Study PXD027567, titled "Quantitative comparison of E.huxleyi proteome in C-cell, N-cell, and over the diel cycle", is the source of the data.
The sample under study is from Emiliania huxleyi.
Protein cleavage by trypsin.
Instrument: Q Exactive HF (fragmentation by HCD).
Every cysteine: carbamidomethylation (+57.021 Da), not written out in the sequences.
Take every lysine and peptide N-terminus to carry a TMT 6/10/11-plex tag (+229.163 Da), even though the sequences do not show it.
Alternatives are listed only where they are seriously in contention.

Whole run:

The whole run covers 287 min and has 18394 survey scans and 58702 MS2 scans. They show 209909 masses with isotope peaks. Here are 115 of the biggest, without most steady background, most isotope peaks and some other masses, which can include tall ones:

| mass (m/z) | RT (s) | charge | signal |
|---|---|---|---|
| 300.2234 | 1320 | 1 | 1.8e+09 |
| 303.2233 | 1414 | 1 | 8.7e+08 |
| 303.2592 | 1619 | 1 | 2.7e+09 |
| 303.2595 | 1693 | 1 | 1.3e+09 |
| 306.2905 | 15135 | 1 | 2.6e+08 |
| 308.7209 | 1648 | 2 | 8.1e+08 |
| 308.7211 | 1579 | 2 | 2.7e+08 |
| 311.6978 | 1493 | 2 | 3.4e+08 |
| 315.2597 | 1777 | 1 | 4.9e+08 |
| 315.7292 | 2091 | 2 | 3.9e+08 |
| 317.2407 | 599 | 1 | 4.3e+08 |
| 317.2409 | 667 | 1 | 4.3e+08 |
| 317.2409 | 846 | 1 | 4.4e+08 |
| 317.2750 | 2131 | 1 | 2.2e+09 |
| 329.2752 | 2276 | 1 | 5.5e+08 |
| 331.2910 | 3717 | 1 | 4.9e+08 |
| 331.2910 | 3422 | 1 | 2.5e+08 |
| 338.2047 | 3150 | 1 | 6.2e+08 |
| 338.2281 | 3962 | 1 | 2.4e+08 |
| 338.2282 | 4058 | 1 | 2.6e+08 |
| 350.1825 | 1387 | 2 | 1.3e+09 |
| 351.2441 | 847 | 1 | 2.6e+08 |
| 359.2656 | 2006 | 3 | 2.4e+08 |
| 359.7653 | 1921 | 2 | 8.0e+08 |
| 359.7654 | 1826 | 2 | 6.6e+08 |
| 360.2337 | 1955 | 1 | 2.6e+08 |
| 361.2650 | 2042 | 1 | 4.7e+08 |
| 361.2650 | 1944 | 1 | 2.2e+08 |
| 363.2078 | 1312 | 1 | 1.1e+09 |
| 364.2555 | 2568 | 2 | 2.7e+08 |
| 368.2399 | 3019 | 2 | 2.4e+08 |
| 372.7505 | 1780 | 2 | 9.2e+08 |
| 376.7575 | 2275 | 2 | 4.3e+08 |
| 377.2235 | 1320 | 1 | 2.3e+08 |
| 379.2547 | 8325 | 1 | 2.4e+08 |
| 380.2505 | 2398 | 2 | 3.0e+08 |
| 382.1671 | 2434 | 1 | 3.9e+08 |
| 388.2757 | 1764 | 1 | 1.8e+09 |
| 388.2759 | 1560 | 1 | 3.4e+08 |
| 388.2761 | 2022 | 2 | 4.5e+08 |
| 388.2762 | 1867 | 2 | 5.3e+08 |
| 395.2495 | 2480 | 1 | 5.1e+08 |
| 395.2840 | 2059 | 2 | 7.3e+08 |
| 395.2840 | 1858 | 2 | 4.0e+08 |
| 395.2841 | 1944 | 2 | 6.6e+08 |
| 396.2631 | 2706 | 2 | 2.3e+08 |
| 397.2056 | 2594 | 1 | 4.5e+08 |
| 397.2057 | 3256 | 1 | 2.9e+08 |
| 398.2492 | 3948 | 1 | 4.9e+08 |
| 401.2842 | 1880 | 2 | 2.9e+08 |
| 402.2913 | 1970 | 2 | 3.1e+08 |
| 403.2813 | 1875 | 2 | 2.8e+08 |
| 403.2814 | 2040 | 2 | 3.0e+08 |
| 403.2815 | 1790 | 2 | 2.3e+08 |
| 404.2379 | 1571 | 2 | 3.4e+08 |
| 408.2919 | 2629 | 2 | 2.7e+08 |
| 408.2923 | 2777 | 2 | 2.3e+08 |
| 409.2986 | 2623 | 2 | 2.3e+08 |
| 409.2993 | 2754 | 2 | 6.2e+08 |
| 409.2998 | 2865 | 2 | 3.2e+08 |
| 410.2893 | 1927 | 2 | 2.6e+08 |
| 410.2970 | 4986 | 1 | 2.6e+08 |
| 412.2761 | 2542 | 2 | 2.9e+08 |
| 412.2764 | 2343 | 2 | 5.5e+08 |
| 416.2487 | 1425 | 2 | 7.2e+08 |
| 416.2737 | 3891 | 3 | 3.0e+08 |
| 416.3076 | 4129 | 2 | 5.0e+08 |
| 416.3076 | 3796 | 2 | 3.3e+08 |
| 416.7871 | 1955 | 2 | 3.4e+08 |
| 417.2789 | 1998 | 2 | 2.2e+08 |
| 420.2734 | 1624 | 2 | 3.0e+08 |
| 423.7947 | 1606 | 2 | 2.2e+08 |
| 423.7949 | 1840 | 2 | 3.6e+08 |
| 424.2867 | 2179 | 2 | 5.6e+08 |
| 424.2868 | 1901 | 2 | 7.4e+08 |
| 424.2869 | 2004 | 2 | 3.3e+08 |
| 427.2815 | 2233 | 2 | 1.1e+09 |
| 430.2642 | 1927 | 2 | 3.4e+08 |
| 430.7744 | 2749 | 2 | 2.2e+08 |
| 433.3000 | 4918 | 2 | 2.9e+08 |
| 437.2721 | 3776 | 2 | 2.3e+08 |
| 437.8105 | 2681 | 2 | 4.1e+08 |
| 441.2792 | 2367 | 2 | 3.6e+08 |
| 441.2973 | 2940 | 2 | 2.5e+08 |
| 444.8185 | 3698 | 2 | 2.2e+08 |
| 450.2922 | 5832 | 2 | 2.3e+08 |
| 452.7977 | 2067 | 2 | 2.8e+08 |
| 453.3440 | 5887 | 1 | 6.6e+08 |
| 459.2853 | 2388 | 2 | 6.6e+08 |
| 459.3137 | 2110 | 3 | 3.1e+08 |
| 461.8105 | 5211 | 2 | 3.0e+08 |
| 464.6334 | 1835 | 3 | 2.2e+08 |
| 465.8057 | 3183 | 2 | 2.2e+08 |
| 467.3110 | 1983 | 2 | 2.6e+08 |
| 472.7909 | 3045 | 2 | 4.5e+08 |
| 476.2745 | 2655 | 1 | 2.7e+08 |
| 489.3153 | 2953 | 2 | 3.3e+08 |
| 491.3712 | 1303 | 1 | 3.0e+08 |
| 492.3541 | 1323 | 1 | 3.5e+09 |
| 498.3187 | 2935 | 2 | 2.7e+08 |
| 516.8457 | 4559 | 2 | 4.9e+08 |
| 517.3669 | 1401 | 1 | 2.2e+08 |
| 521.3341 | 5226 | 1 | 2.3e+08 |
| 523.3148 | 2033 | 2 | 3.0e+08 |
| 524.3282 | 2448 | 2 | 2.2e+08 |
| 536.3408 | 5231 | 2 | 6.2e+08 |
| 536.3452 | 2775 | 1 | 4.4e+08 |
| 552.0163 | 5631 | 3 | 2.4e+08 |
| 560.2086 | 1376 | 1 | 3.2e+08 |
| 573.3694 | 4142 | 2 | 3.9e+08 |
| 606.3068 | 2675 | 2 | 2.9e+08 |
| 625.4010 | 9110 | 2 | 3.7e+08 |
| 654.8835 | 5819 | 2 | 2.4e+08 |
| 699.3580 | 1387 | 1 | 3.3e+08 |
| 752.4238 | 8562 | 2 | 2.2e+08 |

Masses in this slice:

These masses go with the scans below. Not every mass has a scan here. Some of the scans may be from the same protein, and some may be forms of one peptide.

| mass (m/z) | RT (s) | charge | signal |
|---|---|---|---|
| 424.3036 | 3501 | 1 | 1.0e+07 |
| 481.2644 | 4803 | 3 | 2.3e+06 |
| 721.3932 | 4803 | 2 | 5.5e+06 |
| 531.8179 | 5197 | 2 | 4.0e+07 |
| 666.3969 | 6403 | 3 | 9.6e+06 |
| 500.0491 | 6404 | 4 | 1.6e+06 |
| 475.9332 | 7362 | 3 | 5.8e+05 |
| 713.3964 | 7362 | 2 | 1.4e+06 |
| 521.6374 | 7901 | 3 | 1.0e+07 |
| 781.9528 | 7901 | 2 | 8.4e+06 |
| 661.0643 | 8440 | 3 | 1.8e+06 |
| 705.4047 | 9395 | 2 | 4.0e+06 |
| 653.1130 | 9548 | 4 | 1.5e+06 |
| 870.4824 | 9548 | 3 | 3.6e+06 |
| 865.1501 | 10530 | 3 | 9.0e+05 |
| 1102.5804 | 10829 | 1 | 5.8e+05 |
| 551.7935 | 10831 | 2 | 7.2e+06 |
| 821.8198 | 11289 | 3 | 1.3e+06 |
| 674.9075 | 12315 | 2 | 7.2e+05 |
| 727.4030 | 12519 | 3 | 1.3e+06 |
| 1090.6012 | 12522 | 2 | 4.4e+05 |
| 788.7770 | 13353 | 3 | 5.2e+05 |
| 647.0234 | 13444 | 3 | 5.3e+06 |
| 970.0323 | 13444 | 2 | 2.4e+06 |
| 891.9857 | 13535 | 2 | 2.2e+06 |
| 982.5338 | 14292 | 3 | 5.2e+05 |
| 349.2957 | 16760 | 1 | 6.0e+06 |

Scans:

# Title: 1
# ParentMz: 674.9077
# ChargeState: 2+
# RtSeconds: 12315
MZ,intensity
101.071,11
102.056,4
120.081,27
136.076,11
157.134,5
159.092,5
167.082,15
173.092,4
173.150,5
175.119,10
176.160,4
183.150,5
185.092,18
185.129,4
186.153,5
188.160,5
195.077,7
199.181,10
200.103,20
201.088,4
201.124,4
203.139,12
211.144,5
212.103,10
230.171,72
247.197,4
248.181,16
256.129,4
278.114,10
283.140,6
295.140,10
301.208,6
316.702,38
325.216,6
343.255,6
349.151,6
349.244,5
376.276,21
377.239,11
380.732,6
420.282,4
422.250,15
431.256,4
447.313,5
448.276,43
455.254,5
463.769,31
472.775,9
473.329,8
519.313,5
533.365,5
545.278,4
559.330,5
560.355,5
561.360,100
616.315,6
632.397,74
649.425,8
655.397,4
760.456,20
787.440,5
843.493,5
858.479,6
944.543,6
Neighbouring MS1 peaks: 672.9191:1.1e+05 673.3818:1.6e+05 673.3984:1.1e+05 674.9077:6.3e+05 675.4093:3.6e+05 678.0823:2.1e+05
Suggested sequence: FAIAQTTAIIA
Assignment confidence: confident
Not ruled out: -
From: ADP/ATP translocase (EMIHUDRAFT_433495, R1D5S6)
Peak annotations: b3+ (561.36); b4+ (632.40); whole tag (230.17); b2+ (448.28); immonium F (120.08); b5+ (760.46); y2+ (203.14); immonium Q (101.07); b1+ (377.24); b7-H2O+ (944.54); b6-H2O+ (843.49); a3+ (533.37); a1+ (349.24); a2+ (420.28); y2-H2O+ (185.13)

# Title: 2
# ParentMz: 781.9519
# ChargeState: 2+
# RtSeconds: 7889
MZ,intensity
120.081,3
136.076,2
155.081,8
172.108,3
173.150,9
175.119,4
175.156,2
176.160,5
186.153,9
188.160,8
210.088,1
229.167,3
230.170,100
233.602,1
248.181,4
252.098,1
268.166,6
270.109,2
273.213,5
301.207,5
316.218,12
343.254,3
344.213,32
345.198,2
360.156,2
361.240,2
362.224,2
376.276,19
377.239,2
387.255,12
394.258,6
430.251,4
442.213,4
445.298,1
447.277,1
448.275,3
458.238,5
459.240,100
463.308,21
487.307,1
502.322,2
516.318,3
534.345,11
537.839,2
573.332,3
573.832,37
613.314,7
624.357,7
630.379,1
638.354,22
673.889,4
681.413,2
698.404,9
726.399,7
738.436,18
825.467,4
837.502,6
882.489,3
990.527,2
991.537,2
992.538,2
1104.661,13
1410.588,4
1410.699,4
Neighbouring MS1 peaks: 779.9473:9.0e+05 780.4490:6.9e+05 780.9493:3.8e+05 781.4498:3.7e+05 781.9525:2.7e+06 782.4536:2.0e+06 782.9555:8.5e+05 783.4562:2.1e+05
Suggested sequence: NDPGLVGFASK
Assignment confidence: confident
Not ruled out: -
From: ADP/ATP translocase (EMIHUDRAFT_433495, R1D5S6)
Peak annotations: whole tag (230.17); b2+ (459.24); b1+ (344.21); y2+ (463.31); y1+ (376.28); y5+ (738.44); y9+ (1104.66); a1+ (316.22); y3+ (534.35); a5+ (698.40); int. PG (155.08); b4+ (613.31); b5+ (726.40); int. PGL (268.17); y6+ (837.50); b6+ (825.47); b2-NH3+ (442.21); b7+ (882.49); immonium F (120.08); y4+ (681.41); int. DPG (270.11); y2-H2O+ (445.30)

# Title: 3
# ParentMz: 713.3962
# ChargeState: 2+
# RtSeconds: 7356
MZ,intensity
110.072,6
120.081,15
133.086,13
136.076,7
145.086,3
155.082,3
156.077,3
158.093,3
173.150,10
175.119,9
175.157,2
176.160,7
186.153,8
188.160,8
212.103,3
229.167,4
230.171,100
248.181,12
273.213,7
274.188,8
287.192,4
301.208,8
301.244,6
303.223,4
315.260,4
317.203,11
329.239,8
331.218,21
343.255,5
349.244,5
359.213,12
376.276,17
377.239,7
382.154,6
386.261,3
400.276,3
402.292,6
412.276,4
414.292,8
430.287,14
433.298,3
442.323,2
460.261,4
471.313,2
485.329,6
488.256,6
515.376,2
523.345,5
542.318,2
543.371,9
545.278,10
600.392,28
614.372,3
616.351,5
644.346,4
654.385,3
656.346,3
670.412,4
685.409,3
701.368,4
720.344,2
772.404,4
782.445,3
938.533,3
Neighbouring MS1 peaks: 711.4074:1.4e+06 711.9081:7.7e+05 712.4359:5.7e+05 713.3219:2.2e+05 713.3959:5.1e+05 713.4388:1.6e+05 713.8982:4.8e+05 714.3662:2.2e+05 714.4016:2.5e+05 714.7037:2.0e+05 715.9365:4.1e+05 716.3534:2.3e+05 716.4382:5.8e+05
Suggested sequence: EEGVGAMFK
Assignment confidence: confident
Not ruled out: -
From: ADP/ATP translocase (EMIHUDRAFT_433495, R1D5S6)
Peak annotations: whole tag (230.17); a1+ (331.22); y1+ (376.28); immonium F (120.08); b1+ (359.21); b3+ (545.28); b2+ (488.26); a4+ (616.35); y2+ (523.35); b6+ (772.40); a2+ (460.26); b4+ (644.35); b5+ (701.37); y5+ (782.45); y3+ (654.39); y7+ (938.53)

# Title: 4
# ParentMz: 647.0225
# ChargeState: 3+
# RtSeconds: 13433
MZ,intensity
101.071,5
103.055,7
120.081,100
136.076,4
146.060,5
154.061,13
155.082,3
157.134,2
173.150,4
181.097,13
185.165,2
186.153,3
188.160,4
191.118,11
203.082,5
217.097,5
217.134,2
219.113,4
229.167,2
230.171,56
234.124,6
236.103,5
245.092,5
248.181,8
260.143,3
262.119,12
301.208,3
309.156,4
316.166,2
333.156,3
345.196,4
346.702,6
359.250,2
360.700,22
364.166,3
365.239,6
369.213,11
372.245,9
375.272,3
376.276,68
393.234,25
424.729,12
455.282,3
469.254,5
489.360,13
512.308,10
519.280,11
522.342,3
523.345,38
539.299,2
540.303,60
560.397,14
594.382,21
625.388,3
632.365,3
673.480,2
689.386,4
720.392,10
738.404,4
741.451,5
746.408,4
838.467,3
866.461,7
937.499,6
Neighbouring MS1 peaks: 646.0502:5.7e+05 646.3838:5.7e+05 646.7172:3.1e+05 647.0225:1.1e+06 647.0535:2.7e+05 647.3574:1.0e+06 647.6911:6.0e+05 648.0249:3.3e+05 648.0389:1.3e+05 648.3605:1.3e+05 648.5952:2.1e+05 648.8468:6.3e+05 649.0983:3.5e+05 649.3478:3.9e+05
Suggested sequence: YFPTQAFNFAFK
Assignment confidence: confident
Not ruled out: -
From: ADP/ATP translocase (EMIHUDRAFT_433495, R1D5S6)
Peak annotations: immonium F (120.08); y1+ (376.28); b2+ (540.30); whole tag (230.17); y2+ (523.35); b1+ (393.23); y3+ (594.38); int. FN (262.12); int. AF-CO (191.12); b4-H2O+ (720.39); a2+ (512.31); b5+ (866.46); b6+ (937.50); a1+ (365.24); int. FN-CO (234.12); immonium Q (101.07); y4+ (741.45); immonium Y (136.08); b4+ (738.40); int. AF (219.11); y5-NH3+ (838.47); int. AFN (333.16); y1-NH3+ (359.25)

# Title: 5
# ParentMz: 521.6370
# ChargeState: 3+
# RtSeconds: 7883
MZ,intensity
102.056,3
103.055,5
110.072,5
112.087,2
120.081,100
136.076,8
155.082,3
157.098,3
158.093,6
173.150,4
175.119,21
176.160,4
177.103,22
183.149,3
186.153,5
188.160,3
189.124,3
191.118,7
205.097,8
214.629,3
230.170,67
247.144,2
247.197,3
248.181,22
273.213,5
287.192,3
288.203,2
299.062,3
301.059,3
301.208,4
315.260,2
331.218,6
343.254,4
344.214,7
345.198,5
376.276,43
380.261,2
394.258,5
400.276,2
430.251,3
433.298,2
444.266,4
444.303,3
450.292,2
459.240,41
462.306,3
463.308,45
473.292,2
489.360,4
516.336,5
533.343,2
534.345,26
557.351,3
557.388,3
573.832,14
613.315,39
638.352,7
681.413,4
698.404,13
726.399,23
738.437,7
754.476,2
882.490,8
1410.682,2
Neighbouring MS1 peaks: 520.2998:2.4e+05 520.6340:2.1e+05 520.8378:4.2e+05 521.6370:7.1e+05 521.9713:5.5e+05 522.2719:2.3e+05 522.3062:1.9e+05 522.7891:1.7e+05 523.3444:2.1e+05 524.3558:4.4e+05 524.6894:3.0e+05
The same neutral mass as scan 2, at another charge and at about the same time. Shared peaks include scan 2's b4+, b5+, b7+, y1+, y2+, y3+, y4+ and y5+.
Suggested sequence: NDPGLVGFASK
Assignment confidence: confident
Not ruled out: -
From: ADP/ATP translocase (EMIHUDRAFT_433495, R1D5S6)
Peak annotations: immonium F (120.08); whole tag (230.17); y2+ (463.31); y1+ (376.28); b2+ (459.24); b4+ (613.32); y3+ (534.35); b5+ (726.40); int. GF-CO (177.10); a5+ (698.40); b7+ (882.49); int. GF (205.10); b1+ (344.21); y5+ (738.44); y3-H2O+ (516.34); y4+ (681.41); int. PG (155.08); int. VG (157.10)

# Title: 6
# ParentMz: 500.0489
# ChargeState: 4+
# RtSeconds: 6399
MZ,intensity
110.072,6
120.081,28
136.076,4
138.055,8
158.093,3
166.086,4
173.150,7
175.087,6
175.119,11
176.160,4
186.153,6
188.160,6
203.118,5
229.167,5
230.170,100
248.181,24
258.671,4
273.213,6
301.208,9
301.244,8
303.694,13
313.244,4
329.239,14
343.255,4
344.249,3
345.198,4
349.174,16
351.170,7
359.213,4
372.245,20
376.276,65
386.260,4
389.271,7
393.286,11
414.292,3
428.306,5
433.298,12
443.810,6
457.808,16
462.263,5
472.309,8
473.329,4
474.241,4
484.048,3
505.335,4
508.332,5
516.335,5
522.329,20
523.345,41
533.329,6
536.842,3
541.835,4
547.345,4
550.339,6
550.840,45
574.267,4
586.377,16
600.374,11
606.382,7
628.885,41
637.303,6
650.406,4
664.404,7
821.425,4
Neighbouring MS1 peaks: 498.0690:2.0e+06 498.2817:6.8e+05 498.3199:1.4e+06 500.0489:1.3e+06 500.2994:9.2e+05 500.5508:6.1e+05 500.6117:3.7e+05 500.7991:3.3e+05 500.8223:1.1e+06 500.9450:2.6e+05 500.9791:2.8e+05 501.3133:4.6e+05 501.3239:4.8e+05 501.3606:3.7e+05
Suggested sequence: VVKEEGVGAM[Oxidation]FK
Assignment confidence: confident
Not ruled out: -
From: ADP/ATP translocase (EMIHUDRAFT_433495, R1D5S6)
Peak annotations: whole tag (230.17); y1+ (376.28); b6++ (550.84); b8++ (628.89); y2+ (523.35); immonium F (120.08); b5++ (522.33); b4++ (457.81); int. VKE (586.38); b1+ (329.24); b3++ (393.29); b7++ (600.37); a1+ (301.24); y3-CH4SO+ (606.38); b9++ (664.40); b2+ (428.31); y2-H2O+ (505.34); b6-H2O++ (541.84); parent-CH4SO++++ (484.05)

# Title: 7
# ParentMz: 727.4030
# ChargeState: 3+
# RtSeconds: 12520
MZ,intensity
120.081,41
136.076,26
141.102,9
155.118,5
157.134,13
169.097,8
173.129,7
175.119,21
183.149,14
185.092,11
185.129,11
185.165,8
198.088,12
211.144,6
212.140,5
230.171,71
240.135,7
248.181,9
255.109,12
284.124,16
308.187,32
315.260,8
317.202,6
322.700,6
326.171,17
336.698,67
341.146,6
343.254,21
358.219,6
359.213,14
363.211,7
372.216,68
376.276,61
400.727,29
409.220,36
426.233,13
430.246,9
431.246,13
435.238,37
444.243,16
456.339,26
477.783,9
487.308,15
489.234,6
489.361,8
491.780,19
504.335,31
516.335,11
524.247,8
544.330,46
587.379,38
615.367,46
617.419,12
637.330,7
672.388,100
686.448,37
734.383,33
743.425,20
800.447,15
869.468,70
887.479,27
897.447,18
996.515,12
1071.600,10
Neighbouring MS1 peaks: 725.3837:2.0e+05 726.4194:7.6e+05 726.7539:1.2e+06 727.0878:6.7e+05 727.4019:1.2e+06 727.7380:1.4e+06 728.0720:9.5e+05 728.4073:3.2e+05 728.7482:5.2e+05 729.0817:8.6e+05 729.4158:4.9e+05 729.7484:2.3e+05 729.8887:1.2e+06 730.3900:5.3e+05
Suggested sequence: SGGLAGAGSLAIVYPLDYAR
Assignment confidence: confident
Not ruled out: -
From: ADP/ATP translocase (EMIHUDRAFT_433495, R1D5S6)
Peak annotations: b6+ (672.39); whole tag (230.17); b9-H2O+ (869.47); b5+ (615.37); b4+ (544.33); y3+ (409.22); y6+ (734.38); b9+ (887.48); immonium Y (136.08); y1+ (175.12); b7+ (743.43); y7+ (897.45); int. PLD (326.17); b8+ (800.45); b3+ (431.25); y8+ (996.52); a4+ (516.34); b11+ (1071.60); y4+ (524.25); y5+ (637.33); int. YPLD (489.23); b1+ (317.20)

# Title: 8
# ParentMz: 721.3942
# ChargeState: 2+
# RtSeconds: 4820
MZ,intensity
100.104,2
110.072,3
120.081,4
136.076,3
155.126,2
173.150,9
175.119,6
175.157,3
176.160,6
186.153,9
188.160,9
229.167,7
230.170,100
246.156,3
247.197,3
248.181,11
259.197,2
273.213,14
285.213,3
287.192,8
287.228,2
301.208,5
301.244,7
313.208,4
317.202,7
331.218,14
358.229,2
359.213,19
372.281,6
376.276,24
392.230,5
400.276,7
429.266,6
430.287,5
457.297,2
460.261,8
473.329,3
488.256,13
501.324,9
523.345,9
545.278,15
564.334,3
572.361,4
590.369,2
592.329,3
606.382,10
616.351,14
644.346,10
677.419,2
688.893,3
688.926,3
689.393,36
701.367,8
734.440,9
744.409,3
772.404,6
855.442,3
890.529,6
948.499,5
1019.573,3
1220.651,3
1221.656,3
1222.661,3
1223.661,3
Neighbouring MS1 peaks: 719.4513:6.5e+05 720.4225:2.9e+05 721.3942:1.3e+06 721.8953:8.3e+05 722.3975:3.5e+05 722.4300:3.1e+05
Compared with scan 3, the neutral mass is about 16.00 Da heavier. Recurring here: that scan's b1+, b2+, b3+, b4+, b5+, b6+, y1+ and y2+.
Suggested sequence: EEGVGAM[Oxidation]FK
Assignment confidence: confident
Not ruled out: -
From: ADP/ATP translocase (EMIHUDRAFT_433495, R1D5S6)
Peak annotations: whole tag (230.17); parent-CH4SO++ (689.39); y1+ (376.28); b1+ (359.21); b3+ (545.28); a1+ (331.22); a4+ (616.35); b2+ (488.26); y3-CH4SO+ (606.38); b4+ (644.35); y5-CH4SO+ (734.44); y2+ (523.35); b5+ (701.37); a2+ (460.26); b6+ (772.40); y7-CH4SO+ (890.53); immonium F (120.08); y8-CH4SO+ (1019.57); b7-CH4SO+ (855.44); a6+ (744.41); y4-CH4SO+ (677.42)

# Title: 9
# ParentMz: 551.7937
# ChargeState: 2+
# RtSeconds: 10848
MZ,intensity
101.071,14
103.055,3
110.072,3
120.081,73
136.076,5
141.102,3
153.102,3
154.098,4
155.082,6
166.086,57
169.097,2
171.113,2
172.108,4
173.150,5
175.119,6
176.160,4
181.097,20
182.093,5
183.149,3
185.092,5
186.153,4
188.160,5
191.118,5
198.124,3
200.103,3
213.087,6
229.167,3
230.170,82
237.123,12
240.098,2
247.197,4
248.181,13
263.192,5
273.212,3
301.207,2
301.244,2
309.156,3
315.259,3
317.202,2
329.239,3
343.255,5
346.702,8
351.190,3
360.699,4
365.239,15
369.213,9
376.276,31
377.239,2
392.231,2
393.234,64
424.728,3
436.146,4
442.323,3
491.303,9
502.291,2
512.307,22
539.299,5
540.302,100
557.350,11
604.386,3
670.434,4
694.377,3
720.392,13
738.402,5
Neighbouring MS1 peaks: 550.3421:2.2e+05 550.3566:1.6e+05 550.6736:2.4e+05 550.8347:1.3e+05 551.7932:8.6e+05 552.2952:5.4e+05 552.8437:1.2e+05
Against scan 4, this peptide measures about 836.47 Da lighter. The peaks in common include scan 4's b1+, b2+ and b4+.
Suggested sequence: YFPTQAF
Assignment confidence: probable
Not ruled out: -
From: ADP/ATP translocase (EMIHUDRAFT_433495, R1D5S6)
Peak annotations: b2+ (540.30); whole tag (230.17); immonium F (120.08); b1+ (393.23); y1+ (166.09); a2+ (512.31); a1+ (365.24); immonium Q (101.07); b4-H2O+ (720.39); y2+ (237.12); b4+ (738.40); immonium Y (136.08); int. QA-CO (172.11); int. QA (200.10)

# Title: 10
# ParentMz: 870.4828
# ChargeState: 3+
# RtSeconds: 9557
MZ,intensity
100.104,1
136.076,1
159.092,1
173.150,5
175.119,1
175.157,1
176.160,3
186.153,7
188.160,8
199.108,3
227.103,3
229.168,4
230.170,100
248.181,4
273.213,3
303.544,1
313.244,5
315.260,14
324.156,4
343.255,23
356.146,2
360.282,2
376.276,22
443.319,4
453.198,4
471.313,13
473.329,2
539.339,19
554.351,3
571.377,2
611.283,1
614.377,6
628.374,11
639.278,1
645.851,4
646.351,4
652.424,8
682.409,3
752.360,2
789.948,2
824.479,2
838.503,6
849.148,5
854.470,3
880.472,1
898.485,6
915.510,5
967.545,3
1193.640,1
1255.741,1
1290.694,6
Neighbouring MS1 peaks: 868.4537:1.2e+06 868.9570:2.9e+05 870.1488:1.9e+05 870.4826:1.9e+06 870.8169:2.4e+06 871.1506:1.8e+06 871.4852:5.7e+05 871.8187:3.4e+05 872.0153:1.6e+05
Suggested sequence: LQM[Oxidation]QSEKPPEQ[Deamidated]WLYK
Assignment confidence: confident
Not ruled out: -
From: ADP/ATP translocase (EMIHUDRAFT_433495, R1D5S6)
Peak annotations: whole tag (230.17); b1+ (343.26); y1+ (376.28); y2+ (539.34); a1+ (315.26); b2+ (471.31); y3+ (652.42); b6-CH4SO+ (898.49); y4+ (838.50); y8+ (1290.69); parent-CH4SO+++ (849.15); a2+ (443.32); int. PPEQ[Deamidated] (453.20); int. PPE (324.16); y8++ 13C (646.35); y8++ (645.85); b4-CH4SO+ (682.41); b3-CH4SO+ (554.35); y5+ (967.55); int. PEQ[Deamidated] (356.15); y9++ (824.48); int. PPEQ[Deamidated]WL (752.36); immonium W (159.09); b7-CH4SO+ (1255.74); immonium Y (136.08); y7+ (1193.64); int. PPEQ[Deamidated]W (639.28)

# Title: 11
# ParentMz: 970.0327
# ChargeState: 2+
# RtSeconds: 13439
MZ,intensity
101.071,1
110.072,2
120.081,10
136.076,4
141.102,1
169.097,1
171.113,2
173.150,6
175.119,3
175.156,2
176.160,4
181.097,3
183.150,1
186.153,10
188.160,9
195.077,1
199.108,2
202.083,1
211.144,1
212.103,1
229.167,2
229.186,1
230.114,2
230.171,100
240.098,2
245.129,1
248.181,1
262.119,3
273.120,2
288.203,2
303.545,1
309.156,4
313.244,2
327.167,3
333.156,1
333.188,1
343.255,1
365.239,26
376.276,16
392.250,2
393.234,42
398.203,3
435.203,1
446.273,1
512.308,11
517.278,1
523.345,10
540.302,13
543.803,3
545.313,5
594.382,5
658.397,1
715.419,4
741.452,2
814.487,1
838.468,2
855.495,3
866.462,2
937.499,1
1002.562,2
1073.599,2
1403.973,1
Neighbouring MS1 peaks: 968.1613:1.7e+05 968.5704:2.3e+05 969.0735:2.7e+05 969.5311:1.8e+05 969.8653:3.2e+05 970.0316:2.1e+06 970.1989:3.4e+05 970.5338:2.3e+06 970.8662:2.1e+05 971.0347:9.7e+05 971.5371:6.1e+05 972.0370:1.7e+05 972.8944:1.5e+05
Same neutral mass as scan 4, at another charge and at about the same time. The peaks in common include scan 4's b1+, b2+, b5+, b6+, y1+, y2+, y3+ and y4+.
Suggested sequence: YFPTQAFNFAFK
Assignment confidence: confident
Not ruled out: -
From: ADP/ATP translocase (EMIHUDRAFT_433495, R1D5S6)
Peak annotations: whole tag (230.17); b1+ (393.23); a1+ (365.24); y1+ (376.28); b2+ (540.30); a2+ (512.31); immonium F (120.08); y2+ (523.35); y3+ (594.38); immonium Y (136.08); int. PTQ-H2O (309.16); int. PTQ (327.17); int. FN (262.12); y5+ (855.50); int. PT-H2O (181.10); int. PTQA (398.20); y6+ (1002.56); y4+ (741.45); int. PT-CO (171.11); int. TQ (230.11); b5+ (866.46); int. PT (199.11); y7+ (1073.60); y5-NH3+ (838.47); b6+ (937.50); int. FP (245.13); int. AFN (333.16); immonium Q (101.07); int. TQ-H2O (212.10)

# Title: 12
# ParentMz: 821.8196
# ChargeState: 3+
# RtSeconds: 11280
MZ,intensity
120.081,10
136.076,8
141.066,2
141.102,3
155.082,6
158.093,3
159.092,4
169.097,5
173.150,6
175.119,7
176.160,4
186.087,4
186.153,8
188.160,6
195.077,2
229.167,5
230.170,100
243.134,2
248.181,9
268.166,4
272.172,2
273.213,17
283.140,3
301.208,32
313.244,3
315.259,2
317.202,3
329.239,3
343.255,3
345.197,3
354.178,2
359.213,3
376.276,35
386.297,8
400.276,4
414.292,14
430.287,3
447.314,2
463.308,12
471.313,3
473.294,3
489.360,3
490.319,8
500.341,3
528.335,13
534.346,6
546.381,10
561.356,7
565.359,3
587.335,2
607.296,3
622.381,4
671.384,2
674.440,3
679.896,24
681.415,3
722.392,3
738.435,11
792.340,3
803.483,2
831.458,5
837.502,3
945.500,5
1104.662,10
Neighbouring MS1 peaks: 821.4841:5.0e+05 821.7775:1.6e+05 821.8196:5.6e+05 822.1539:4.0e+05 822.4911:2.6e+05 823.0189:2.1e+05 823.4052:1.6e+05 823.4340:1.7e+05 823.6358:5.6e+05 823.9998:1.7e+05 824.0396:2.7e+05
Suggested sequence: AINPFKNDPGLVGFASK isolated at M+1
Assignment confidence: confident
Not ruled out: -
From: ADP/ATP translocase (EMIHUDRAFT_433495, R1D5S6)
Peak annotations: whole tag (230.17); y1+ (376.28); b1+ (301.21); b8++ (679.90); a1+ (273.21); b2+ (414.29); b3+ (528.34); y2+ (463.31); y5+ (738.44); immonium F (120.08); y9+ (1104.66); a2+ (386.30); y3+ (534.35); int. PG (155.08); int. PFKND (831.46); int. PGL (268.17); b7++ (622.38); a3+ (500.34); y6+ (837.50); b6++ (565.36); y4+ (681.42); b8-NH3++ (671.38); int. KND (587.34)

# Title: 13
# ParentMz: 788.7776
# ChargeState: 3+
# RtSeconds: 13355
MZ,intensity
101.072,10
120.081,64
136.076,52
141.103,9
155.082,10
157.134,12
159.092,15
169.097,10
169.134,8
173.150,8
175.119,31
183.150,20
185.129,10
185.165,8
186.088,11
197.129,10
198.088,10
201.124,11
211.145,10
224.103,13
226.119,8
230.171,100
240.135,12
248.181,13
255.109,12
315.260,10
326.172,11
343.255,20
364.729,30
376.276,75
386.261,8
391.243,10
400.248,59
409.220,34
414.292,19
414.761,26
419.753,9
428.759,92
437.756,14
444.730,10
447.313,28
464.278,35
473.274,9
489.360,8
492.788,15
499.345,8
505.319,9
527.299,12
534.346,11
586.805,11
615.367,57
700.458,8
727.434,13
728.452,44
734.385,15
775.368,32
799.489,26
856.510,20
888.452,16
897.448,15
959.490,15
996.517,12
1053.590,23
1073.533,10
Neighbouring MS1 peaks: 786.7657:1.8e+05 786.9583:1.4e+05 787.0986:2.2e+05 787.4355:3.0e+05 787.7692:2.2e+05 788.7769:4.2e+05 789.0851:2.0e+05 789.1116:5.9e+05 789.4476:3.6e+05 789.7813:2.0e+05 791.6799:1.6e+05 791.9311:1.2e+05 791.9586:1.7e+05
Against scan 7, this peptide measures about 184.12 Da heavier. Shared peaks include that scan's y1+, y3+, y6+, y7+ and y8+. Moved by the same mass: that scan's b3+ to 615.37 (b5+ here), b4+ to 728.45 (b6+ here), b5+ to 799.49 (b7+ here), b6+ to 856.51 (b8+ here).
Suggested sequence: IASGGLAGAGSLAIVYPLDYAR
Assignment confidence: confident
Not ruled out: -
From: ADP/ATP translocase (EMIHUDRAFT_433495, R1D5S6)
Peak annotations: whole tag (230.17); b5+ (615.37); immonium Y (136.08); b6+ (728.45); y3+ (409.22); y1+ (175.12); b7+ (799.49); b11-H2O+ (1053.59); b8+ (856.51); b1+ (343.26); b2+ (414.29); y7+ (897.45); y6+ (734.39); y8+ (996.52); int. PLD (326.17); int. GAG (186.09); a1+ (315.26); int. IVYP (473.27); a6+ (700.46)

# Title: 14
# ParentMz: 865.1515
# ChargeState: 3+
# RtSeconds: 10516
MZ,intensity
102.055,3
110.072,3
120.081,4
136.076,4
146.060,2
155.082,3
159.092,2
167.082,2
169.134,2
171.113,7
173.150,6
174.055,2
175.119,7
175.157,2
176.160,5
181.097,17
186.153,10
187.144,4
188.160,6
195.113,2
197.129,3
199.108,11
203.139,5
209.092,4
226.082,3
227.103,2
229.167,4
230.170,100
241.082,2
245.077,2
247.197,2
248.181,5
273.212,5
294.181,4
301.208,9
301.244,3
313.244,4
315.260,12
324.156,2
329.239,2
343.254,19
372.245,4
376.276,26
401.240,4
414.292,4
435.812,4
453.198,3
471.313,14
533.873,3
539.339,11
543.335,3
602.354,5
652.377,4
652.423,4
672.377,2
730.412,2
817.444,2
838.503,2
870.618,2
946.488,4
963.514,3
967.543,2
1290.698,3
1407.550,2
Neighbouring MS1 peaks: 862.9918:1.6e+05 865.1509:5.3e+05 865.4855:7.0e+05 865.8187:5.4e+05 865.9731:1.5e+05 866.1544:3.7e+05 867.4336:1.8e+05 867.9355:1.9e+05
Against scan 10, this peptide measures about 15.99 Da lighter. Recurring here: that scan's b1+, b2+, y1+, y2+, y3+, y4+, y5+ and y8+.
Suggested sequence: LQMQSEKPPEQ[Deamidated]WLYK
Assignment confidence: confident
Not ruled out: -
From: ADP/ATP translocase (EMIHUDRAFT_433495, R1D5S6)
Peak annotations: whole tag (230.17); y1+ (376.28); b1+ (343.25); b2+ (471.31); a1+ (315.26); y2+ (539.34); b3+ (602.35); b6+ (946.49); immonium Y (136.08); b7++ (652.38); y3+ (652.42); y8+ (1290.70); immonium E (102.06); int. PPEQ[Deamidated] (453.20); y5+ (967.54); b4+ (730.41); y4+ (838.50); immonium W (159.09); int. PPE (324.16); b5+ (817.44)

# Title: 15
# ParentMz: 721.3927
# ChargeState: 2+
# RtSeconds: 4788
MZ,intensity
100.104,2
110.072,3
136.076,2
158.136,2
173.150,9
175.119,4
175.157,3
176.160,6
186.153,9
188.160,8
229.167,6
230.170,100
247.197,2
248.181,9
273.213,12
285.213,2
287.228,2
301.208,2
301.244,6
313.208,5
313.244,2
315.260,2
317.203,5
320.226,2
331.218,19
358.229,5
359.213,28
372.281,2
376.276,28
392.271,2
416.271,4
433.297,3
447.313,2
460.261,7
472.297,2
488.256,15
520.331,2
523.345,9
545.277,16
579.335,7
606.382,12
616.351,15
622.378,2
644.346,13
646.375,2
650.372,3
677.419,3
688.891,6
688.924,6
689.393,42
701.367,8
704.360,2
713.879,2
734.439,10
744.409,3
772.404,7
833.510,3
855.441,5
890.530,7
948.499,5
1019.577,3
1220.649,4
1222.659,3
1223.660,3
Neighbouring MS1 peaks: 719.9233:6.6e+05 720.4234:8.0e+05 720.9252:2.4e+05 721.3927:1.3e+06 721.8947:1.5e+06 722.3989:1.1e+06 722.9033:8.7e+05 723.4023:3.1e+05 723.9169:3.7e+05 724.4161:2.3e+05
Same precursor as scan 8. The peaks in common include that scan's b1+, b2+, b3+, b4+, b5+, b6+, y1+ and y2+.
Suggested sequence: EEGVGAM[Oxidation]FK
Assignment confidence: confident
Not ruled out: -
From: ADP/ATP translocase (EMIHUDRAFT_433495, R1D5S6)
Peak annotations: whole tag (230.17); parent-CH4SO++ (689.39); b1+ (359.21); y1+ (376.28); a1+ (331.22); b3+ (545.28); b2+ (488.26); a4+ (616.35); b4+ (644.35); y3-CH4SO+ (606.38); y5-CH4SO+ (734.44); y2+ (523.35); b5+ (701.37); a2+ (460.26); b6+ (772.40); y7-CH4SO+ (890.53); b7-CH4SO+ (855.44); y4-CH4SO+ (677.42); a6+ (744.41); y8-CH4SO+ (1019.58); y6-CH4SO+ (833.51)

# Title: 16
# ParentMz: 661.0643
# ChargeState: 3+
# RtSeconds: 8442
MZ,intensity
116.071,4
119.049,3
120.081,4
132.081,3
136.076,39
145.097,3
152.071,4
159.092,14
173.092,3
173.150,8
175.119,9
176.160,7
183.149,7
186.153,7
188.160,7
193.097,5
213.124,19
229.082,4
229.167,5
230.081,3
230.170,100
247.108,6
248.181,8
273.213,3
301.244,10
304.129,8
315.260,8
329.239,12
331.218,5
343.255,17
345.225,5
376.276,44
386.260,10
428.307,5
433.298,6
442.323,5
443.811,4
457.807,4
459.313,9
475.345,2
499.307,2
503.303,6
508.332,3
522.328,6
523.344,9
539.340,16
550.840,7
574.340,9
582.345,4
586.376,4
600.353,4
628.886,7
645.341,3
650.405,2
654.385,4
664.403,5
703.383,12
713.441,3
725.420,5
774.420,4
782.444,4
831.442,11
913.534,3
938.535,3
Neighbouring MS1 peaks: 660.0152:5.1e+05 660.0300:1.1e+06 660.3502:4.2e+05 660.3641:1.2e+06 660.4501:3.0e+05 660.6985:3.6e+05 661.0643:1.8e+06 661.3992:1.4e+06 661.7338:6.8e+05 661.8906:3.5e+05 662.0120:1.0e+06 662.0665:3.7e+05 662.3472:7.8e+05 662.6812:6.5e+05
Compared with scan 6, this peptide measures about 16.00 Da lighter. The peaks in common include that scan's b2+, b4++, b5++, b6++, b8++, b9++, y1+ and y2+.
Suggested sequence: VVKEEGVGAMFK
Assignment confidence: confident
Not ruled out: -
From: ADP/ATP translocase (EMIHUDRAFT_433495, R1D5S6)
Peak annotations: whole tag (230.17); y1+ (376.28); b1+ (329.24); a1+ (301.24); y2+ (523.34); b6++ (550.84); b8++ (628.89); b5++ (522.33); b2+ (428.31); y4+ (725.42); b9++ (664.40); y5+ (782.44); immonium F (120.08); y3+ (654.39); int. VKE (586.38); b4++ (457.81); y7+ (938.54)

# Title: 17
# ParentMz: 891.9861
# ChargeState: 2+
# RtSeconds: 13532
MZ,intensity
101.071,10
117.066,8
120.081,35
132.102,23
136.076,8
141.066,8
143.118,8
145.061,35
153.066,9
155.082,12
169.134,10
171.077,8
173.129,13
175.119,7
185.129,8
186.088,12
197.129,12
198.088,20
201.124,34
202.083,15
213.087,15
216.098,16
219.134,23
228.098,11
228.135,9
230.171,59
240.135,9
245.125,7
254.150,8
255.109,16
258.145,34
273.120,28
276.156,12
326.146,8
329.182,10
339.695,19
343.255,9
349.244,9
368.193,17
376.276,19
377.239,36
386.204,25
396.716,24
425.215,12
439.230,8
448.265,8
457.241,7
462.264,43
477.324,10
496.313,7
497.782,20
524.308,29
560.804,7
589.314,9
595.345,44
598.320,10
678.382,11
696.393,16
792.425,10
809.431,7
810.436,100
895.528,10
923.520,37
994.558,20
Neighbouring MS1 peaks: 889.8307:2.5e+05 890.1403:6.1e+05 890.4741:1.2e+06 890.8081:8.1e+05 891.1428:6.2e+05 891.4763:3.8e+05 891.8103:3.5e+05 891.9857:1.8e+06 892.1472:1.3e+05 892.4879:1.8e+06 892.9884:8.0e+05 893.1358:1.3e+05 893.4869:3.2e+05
Suggested sequence: FFATNIASGGLAGAGSL
Assignment confidence: confident
Not ruled out: -
From: ADP/ATP translocase (EMIHUDRAFT_433495, R1D5S6)
Peak annotations: b5+ (810.44); whole tag (230.17); b3+ (595.35); b6+ (923.52); b1+ (377.24); immonium F (120.08); int. SG (145.06); y3-H2O+ (258.15); y2-H2O+ (201.12); b2+ (524.31); int. ASGG (273.12); y5-H2O+ (386.20); y2+ (219.13); y1+ (132.10); int. TN-H2O (198.09); b7+ (994.56); b4+ (696.39); int. TN (216.10); int. SGG (202.08); int. GAG (186.09); y3+ (276.16); b4-H2O+ (678.38); b5-H2O+ (792.43); y4-H2O+ (329.18); a6+ (895.53); a1+ (349.24); int. NI (228.14); int. SG-CO (117.07); int. IA (185.13); a2+ (496.31); y6-H2O+ (457.24)

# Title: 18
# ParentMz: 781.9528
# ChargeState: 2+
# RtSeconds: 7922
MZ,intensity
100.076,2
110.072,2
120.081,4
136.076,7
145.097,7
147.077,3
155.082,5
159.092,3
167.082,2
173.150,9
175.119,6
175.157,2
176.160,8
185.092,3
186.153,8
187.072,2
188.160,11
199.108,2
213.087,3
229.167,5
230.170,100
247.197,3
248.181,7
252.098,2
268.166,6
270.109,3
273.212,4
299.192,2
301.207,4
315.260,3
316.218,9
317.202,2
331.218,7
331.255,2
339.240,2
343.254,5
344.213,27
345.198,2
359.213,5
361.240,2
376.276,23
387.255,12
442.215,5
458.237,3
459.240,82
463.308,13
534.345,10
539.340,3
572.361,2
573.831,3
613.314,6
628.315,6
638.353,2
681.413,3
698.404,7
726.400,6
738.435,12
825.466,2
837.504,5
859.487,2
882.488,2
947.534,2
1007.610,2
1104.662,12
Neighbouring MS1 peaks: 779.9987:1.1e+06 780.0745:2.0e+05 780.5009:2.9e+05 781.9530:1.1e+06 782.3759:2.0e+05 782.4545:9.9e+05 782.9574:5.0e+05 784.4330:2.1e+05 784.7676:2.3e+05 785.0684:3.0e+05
The same precursor as scan 2. Shared peaks include that scan's b7+, y1+, y2+, y3+, y4+, y5+, y6+ and y9+.
Suggested sequence: NDPGLVGFASK
Assignment confidence: confident
Not ruled out: -
From: ADP/ATP translocase (EMIHUDRAFT_433495, R1D5S6)
Peak annotations: whole tag (230.17); b2+ (459.24); b1+ (344.21); y1+ (376.28); y2+ (463.31); y9+ (1104.66); y5+ (738.44); y3+ (534.35); a1+ (316.22); a5+ (698.40); b4+ (613.31); b5+ (726.40); int. PGL (268.17); y6+ (837.50); int. PG (155.08); b2-NH3+ (442.22); immonium F (120.08); y4+ (681.41); int. DP (213.09); int. DPG (270.11); int. DP-CO (185.09); b6+ (825.47); y8+ (1007.61); b7+ (882.49)

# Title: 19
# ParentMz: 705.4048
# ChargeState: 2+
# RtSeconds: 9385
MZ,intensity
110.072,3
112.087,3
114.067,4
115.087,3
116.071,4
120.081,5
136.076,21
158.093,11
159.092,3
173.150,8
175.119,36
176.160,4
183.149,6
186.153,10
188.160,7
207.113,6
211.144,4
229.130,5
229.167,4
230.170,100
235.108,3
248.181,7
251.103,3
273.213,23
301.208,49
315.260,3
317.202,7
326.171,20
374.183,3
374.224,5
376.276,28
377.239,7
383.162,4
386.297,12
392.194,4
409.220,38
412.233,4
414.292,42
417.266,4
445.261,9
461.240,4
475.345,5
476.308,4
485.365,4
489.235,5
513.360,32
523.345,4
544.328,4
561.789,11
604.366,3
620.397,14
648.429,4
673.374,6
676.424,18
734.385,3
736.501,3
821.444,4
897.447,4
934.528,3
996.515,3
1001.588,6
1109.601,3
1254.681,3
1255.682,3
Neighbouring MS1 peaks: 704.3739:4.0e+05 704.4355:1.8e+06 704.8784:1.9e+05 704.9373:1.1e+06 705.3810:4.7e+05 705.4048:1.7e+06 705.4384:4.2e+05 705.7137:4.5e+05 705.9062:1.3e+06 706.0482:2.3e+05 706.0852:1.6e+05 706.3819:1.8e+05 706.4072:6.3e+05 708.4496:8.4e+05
Relative to scan 7, the neutral mass is about 770.39 Da lighter. Recurring here: scan 7's y1+, y3+, y6+, y7+ and y8+. Moved by the same mass: that scan's b11+ to 301.21 (b1+ here).
Suggested sequence: AIVYPLDYAR
Assignment confidence: confident
Not ruled out: -
From: ADP/ATP translocase (EMIHUDRAFT_433495, R1D5S6)
Peak annotations: whole tag (230.17); b1+ (301.21); b2+ (414.29); y3+ (409.22); y1+ (175.12); b3+ (513.36); a1+ (273.21); immonium Y (136.08); int. PLD (326.17); b4+ (676.42); a2+ (386.30); y1-NH3+ (158.09); int. PL-CO (183.15); int. YA-CO (207.11); b7+ (1001.59); int. YPLD (489.24); y2-NH3+ (229.13); y3-NH3+ (392.19); a3+ (485.37); a4+ (648.43); int. PL (211.14); y7+ (897.45); y6+ (734.39); y8+ (996.52); immonium R-NH3 (112.09); int. YA (235.11); y9+ (1109.60)

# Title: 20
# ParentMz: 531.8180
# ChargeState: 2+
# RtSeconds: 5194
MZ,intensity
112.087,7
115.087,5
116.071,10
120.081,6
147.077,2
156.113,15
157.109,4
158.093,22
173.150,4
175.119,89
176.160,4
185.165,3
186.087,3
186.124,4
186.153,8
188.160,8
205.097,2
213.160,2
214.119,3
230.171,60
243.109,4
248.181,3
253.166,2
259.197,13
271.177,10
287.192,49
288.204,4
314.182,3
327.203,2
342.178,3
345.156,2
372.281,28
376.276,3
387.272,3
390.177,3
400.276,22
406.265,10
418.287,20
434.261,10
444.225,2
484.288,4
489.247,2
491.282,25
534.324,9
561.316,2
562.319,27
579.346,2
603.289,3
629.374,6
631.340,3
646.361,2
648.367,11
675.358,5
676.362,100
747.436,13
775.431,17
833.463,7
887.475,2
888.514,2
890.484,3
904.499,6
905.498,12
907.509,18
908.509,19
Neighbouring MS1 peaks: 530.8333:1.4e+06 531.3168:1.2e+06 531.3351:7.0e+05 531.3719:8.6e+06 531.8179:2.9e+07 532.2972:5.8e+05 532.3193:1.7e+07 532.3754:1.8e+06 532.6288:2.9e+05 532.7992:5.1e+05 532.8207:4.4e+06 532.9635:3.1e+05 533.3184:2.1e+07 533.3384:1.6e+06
Suggested sequence: GFGANVLR
Assignment confidence: confident
Not ruled out: -
From: ADP/ATP translocase (EMIHUDRAFT_433495, R1D5S6)
Peak annotations: b5+ (676.36); y1+ (175.12); whole tag (230.17); b1+ (287.19); b4+ (562.32); b3+ (491.28); y1-NH3+ (158.09); b6+ (775.43); a6+ (747.44); a1+ (259.20); a5+ (648.37); y2-NH3+ (271.18); b2+ (434.26); a2+ (406.27); a4+ (534.32); immonium R-NH3 (112.09); immonium F (120.08); y6+ (629.37); y4-NH3+ (484.29); int. GAN (243.11); y2+ (288.20); int. NV-CO (186.12); y1-H2O+ (157.11); int. GANV (342.18); int. VL-CO (185.17); int. FGAN (390.18); y3+ (387.27); int. AN (186.09); int. NV (214.12); int. FG (205.10); b7+ (888.51); int. VL (213.16); int. NVL (327.20)

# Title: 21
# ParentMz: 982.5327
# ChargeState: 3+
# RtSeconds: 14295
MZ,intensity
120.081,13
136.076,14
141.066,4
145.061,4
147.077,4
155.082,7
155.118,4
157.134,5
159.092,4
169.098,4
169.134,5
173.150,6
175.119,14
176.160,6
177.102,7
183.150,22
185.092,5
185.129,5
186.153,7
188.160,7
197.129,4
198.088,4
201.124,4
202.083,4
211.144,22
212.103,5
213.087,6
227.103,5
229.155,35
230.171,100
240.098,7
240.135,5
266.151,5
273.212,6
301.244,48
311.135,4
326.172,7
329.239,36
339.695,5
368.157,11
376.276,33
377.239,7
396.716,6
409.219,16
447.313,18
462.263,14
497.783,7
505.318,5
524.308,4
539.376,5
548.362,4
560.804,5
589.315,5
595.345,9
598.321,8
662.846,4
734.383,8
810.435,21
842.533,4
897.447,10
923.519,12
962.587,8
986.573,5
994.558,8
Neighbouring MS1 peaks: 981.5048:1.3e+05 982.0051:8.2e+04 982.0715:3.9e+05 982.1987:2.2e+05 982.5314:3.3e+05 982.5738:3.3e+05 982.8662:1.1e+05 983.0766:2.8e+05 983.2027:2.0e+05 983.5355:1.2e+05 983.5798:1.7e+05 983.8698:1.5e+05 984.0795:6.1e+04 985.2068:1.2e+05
Suggested sequence: FFATNIASGGLAGAGSLAIVYPLDYAR isolated at M+1
Assignment confidence: probable
Not ruled out: -
From: ADP/ATP translocase (EMIHUDRAFT_433495, R1D5S6)
Peak annotations: whole tag (230.17); b5+ (810.44); y3+ (409.22); immonium Y (136.08); y1+ (175.12); immonium F (120.08); b6+ (923.52); y7+ (897.45); b3+ (595.35); b7+ (994.56); y6+ (734.38); b1+ (377.24); b2+ (524.31)

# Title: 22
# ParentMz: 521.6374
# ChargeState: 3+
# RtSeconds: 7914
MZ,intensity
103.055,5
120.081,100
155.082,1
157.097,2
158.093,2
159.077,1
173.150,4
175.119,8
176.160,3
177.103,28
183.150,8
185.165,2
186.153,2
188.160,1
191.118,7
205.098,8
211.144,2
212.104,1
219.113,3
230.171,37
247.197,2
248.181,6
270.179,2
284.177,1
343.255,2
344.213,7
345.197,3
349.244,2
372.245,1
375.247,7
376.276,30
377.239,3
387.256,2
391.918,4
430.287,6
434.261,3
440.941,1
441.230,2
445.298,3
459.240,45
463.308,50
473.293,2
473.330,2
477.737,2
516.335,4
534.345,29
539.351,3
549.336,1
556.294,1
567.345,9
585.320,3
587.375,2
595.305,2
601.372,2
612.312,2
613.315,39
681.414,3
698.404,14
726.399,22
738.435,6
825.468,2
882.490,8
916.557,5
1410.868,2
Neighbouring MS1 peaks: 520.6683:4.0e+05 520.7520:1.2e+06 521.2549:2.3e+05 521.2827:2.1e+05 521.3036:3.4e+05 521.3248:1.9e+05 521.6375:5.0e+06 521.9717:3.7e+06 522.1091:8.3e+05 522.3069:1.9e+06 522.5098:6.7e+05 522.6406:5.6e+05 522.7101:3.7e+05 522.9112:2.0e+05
The same neutral mass as scan 18, at another charge and at about the same time. The peaks in common include scan 18's b5+, b6+, b7+, y1+, y2+, y3+, y4+ and y5+.
Suggested sequence: NDPGLVGFASK
Assignment confidence: confident
Not ruled out: -
From: ADP/ATP translocase (EMIHUDRAFT_433495, R1D5S6)
Peak annotations: immonium F (120.08); y2+ (463.31); b2+ (459.24); b4+ (613.32); whole tag (230.17); y1+ (376.28); y3+ (534.35); int. GF-CO (177.10); b5+ (726.40); a5+ (698.40); int. GF (205.10); b7+ (882.49); b1+ (344.21); int. FA-CO (191.12); y5+ (738.44); y3-H2O+ (516.34); y4+ (681.41); y2-H2O+ (445.30); a4+ (585.32); int. FA (219.11); b6+ (825.47); b2-H2O+ (441.23); int. VG (157.10); int. GLV (270.18); b4-H2O+ (595.31); int. PG (155.08); int. AS (159.08); b3+ (556.29)

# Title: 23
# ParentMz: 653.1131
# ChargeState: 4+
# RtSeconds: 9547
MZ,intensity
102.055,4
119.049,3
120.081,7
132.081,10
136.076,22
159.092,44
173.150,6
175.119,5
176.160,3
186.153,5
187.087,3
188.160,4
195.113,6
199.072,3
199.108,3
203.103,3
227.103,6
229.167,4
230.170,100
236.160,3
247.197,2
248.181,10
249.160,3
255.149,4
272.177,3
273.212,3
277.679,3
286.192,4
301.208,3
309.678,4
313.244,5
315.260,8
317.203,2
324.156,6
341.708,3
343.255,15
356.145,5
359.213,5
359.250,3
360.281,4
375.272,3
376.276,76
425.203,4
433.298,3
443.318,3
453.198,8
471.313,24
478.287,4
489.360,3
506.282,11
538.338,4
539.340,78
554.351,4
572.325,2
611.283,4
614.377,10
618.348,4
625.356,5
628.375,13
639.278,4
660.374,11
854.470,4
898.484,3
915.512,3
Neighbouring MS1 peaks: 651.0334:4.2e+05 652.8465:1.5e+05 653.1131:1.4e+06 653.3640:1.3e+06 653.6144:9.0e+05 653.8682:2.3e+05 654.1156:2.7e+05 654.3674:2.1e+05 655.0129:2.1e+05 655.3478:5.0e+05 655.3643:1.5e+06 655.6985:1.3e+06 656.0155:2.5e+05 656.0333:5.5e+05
Same neutral mass as scan 10, at another charge and at about the same time. The peaks in common include that scan's b1+, b2+, y1+ and y2+.
Suggested sequence: LQM[Oxidation]QSEKPPEQ[Deamidated]WLYK
Assignment confidence: possible
Not ruled out: -
From: ADP/ATP translocase (EMIHUDRAFT_433495, R1D5S6), if the peptide is right
Peak annotations: whole tag (230.17); y2+ (539.34); y1+ (376.28); immonium W (159.09); b2+ (471.31); immonium Y (136.08); b1+ (343.26); b7++ (660.37); int. PPEQ[Deamidated] (453.20); a1+ (315.26); int. PP (195.11); int. PPE (324.16); int. PE (227.10); int. PEQ[Deamidated] (356.15); b3+ (618.35); immonium E (102.06); int. PPEQ[Deamidated]W (639.28); b3-CH4SO+ (554.35); b6-CH4SO+ (898.48); a2+ (443.32); int. PE-CO (199.11); y1-NH3+ (359.25)

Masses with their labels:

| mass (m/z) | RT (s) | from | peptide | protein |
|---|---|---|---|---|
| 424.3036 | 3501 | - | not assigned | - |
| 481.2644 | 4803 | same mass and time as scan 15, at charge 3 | EEGVGAM[Oxidation]FK | ADP/ATP translocase (R1D5S6) |
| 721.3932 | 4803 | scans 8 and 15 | EEGVGAM[Oxidation]FK | ADP/ATP translocase (R1D5S6) |
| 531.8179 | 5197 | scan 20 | GFGANVLR | ADP/ATP translocase (R1D5S6) |
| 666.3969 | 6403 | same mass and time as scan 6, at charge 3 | VVKEEGVGAM[Oxidation]FK | ADP/ATP translocase (R1D5S6) |
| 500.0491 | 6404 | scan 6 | VVKEEGVGAM[Oxidation]FK | ADP/ATP translocase (R1D5S6) |
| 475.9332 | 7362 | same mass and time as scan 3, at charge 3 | EEGVGAMFK | ADP/ATP translocase (R1D5S6) |
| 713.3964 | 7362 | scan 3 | EEGVGAMFK | ADP/ATP translocase (R1D5S6) |
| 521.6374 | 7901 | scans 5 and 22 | NDPGLVGFASK | ADP/ATP translocase (R1D5S6) |
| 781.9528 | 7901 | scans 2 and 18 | NDPGLVGFASK | ADP/ATP translocase (R1D5S6) |
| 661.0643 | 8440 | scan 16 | VVKEEGVGAMFK | ADP/ATP translocase (R1D5S6) |
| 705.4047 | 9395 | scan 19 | AIVYPLDYAR | ADP/ATP translocase (R1D5S6) |
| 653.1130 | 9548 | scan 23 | LQM[Oxidation]QSEKPPEQ[Deamidated]WLYK (uncertain) | ADP/ATP translocase (R1D5S6), if the peptide is right |
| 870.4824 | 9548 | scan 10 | LQM[Oxidation]QSEKPPEQ[Deamidated]WLYK | ADP/ATP translocase (R1D5S6) |
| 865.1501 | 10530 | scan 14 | LQMQSEKPPEQ[Deamidated]WLYK | ADP/ATP translocase (R1D5S6) |
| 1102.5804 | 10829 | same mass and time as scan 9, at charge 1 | YFPTQAF | ADP/ATP translocase (R1D5S6) |
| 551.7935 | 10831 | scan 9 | YFPTQAF | ADP/ATP translocase (R1D5S6) |
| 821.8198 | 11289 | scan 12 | AINPFKNDPGLVGFASK isolated at M+1 | ADP/ATP translocase (R1D5S6) |
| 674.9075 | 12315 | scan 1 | FAIAQTTAIIA | ADP/ATP translocase (R1D5S6) |
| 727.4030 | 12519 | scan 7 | SGGLAGAGSLAIVYPLDYAR | ADP/ATP translocase (R1D5S6) |
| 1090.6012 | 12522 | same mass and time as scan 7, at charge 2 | SGGLAGAGSLAIVYPLDYAR | ADP/ATP translocase (R1D5S6) |
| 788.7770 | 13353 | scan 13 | IASGGLAGAGSLAIVYPLDYAR | ADP/ATP translocase (R1D5S6) |
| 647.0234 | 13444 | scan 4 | YFPTQAFNFAFK | ADP/ATP translocase (R1D5S6) |
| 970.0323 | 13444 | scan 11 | YFPTQAFNFAFK | ADP/ATP translocase (R1D5S6) |
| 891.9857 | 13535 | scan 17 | FFATNIASGGLAGAGSL | ADP/ATP translocase (R1D5S6) |
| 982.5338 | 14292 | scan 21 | FFATNIASGGLAGAGSLAIVYPLDYAR isolated at M+1 | ADP/ATP translocase (R1D5S6) |
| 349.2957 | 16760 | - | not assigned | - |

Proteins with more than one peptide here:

- Scans 1, 2, 3, 4, 5, 6, 7, 8, 9, 10, 11, 12, 13, 14, 15, 16, 17, 18, 19, 20, 21 and 22: 14 peptides of ADP/ATP translocase (EMIHUDRAFT_433495, R1D5S6). These scans cover residues 111-122, 141-167, 227-254, 268-282 and 291-310 of its 329 residues. Scan 23 may belong here too.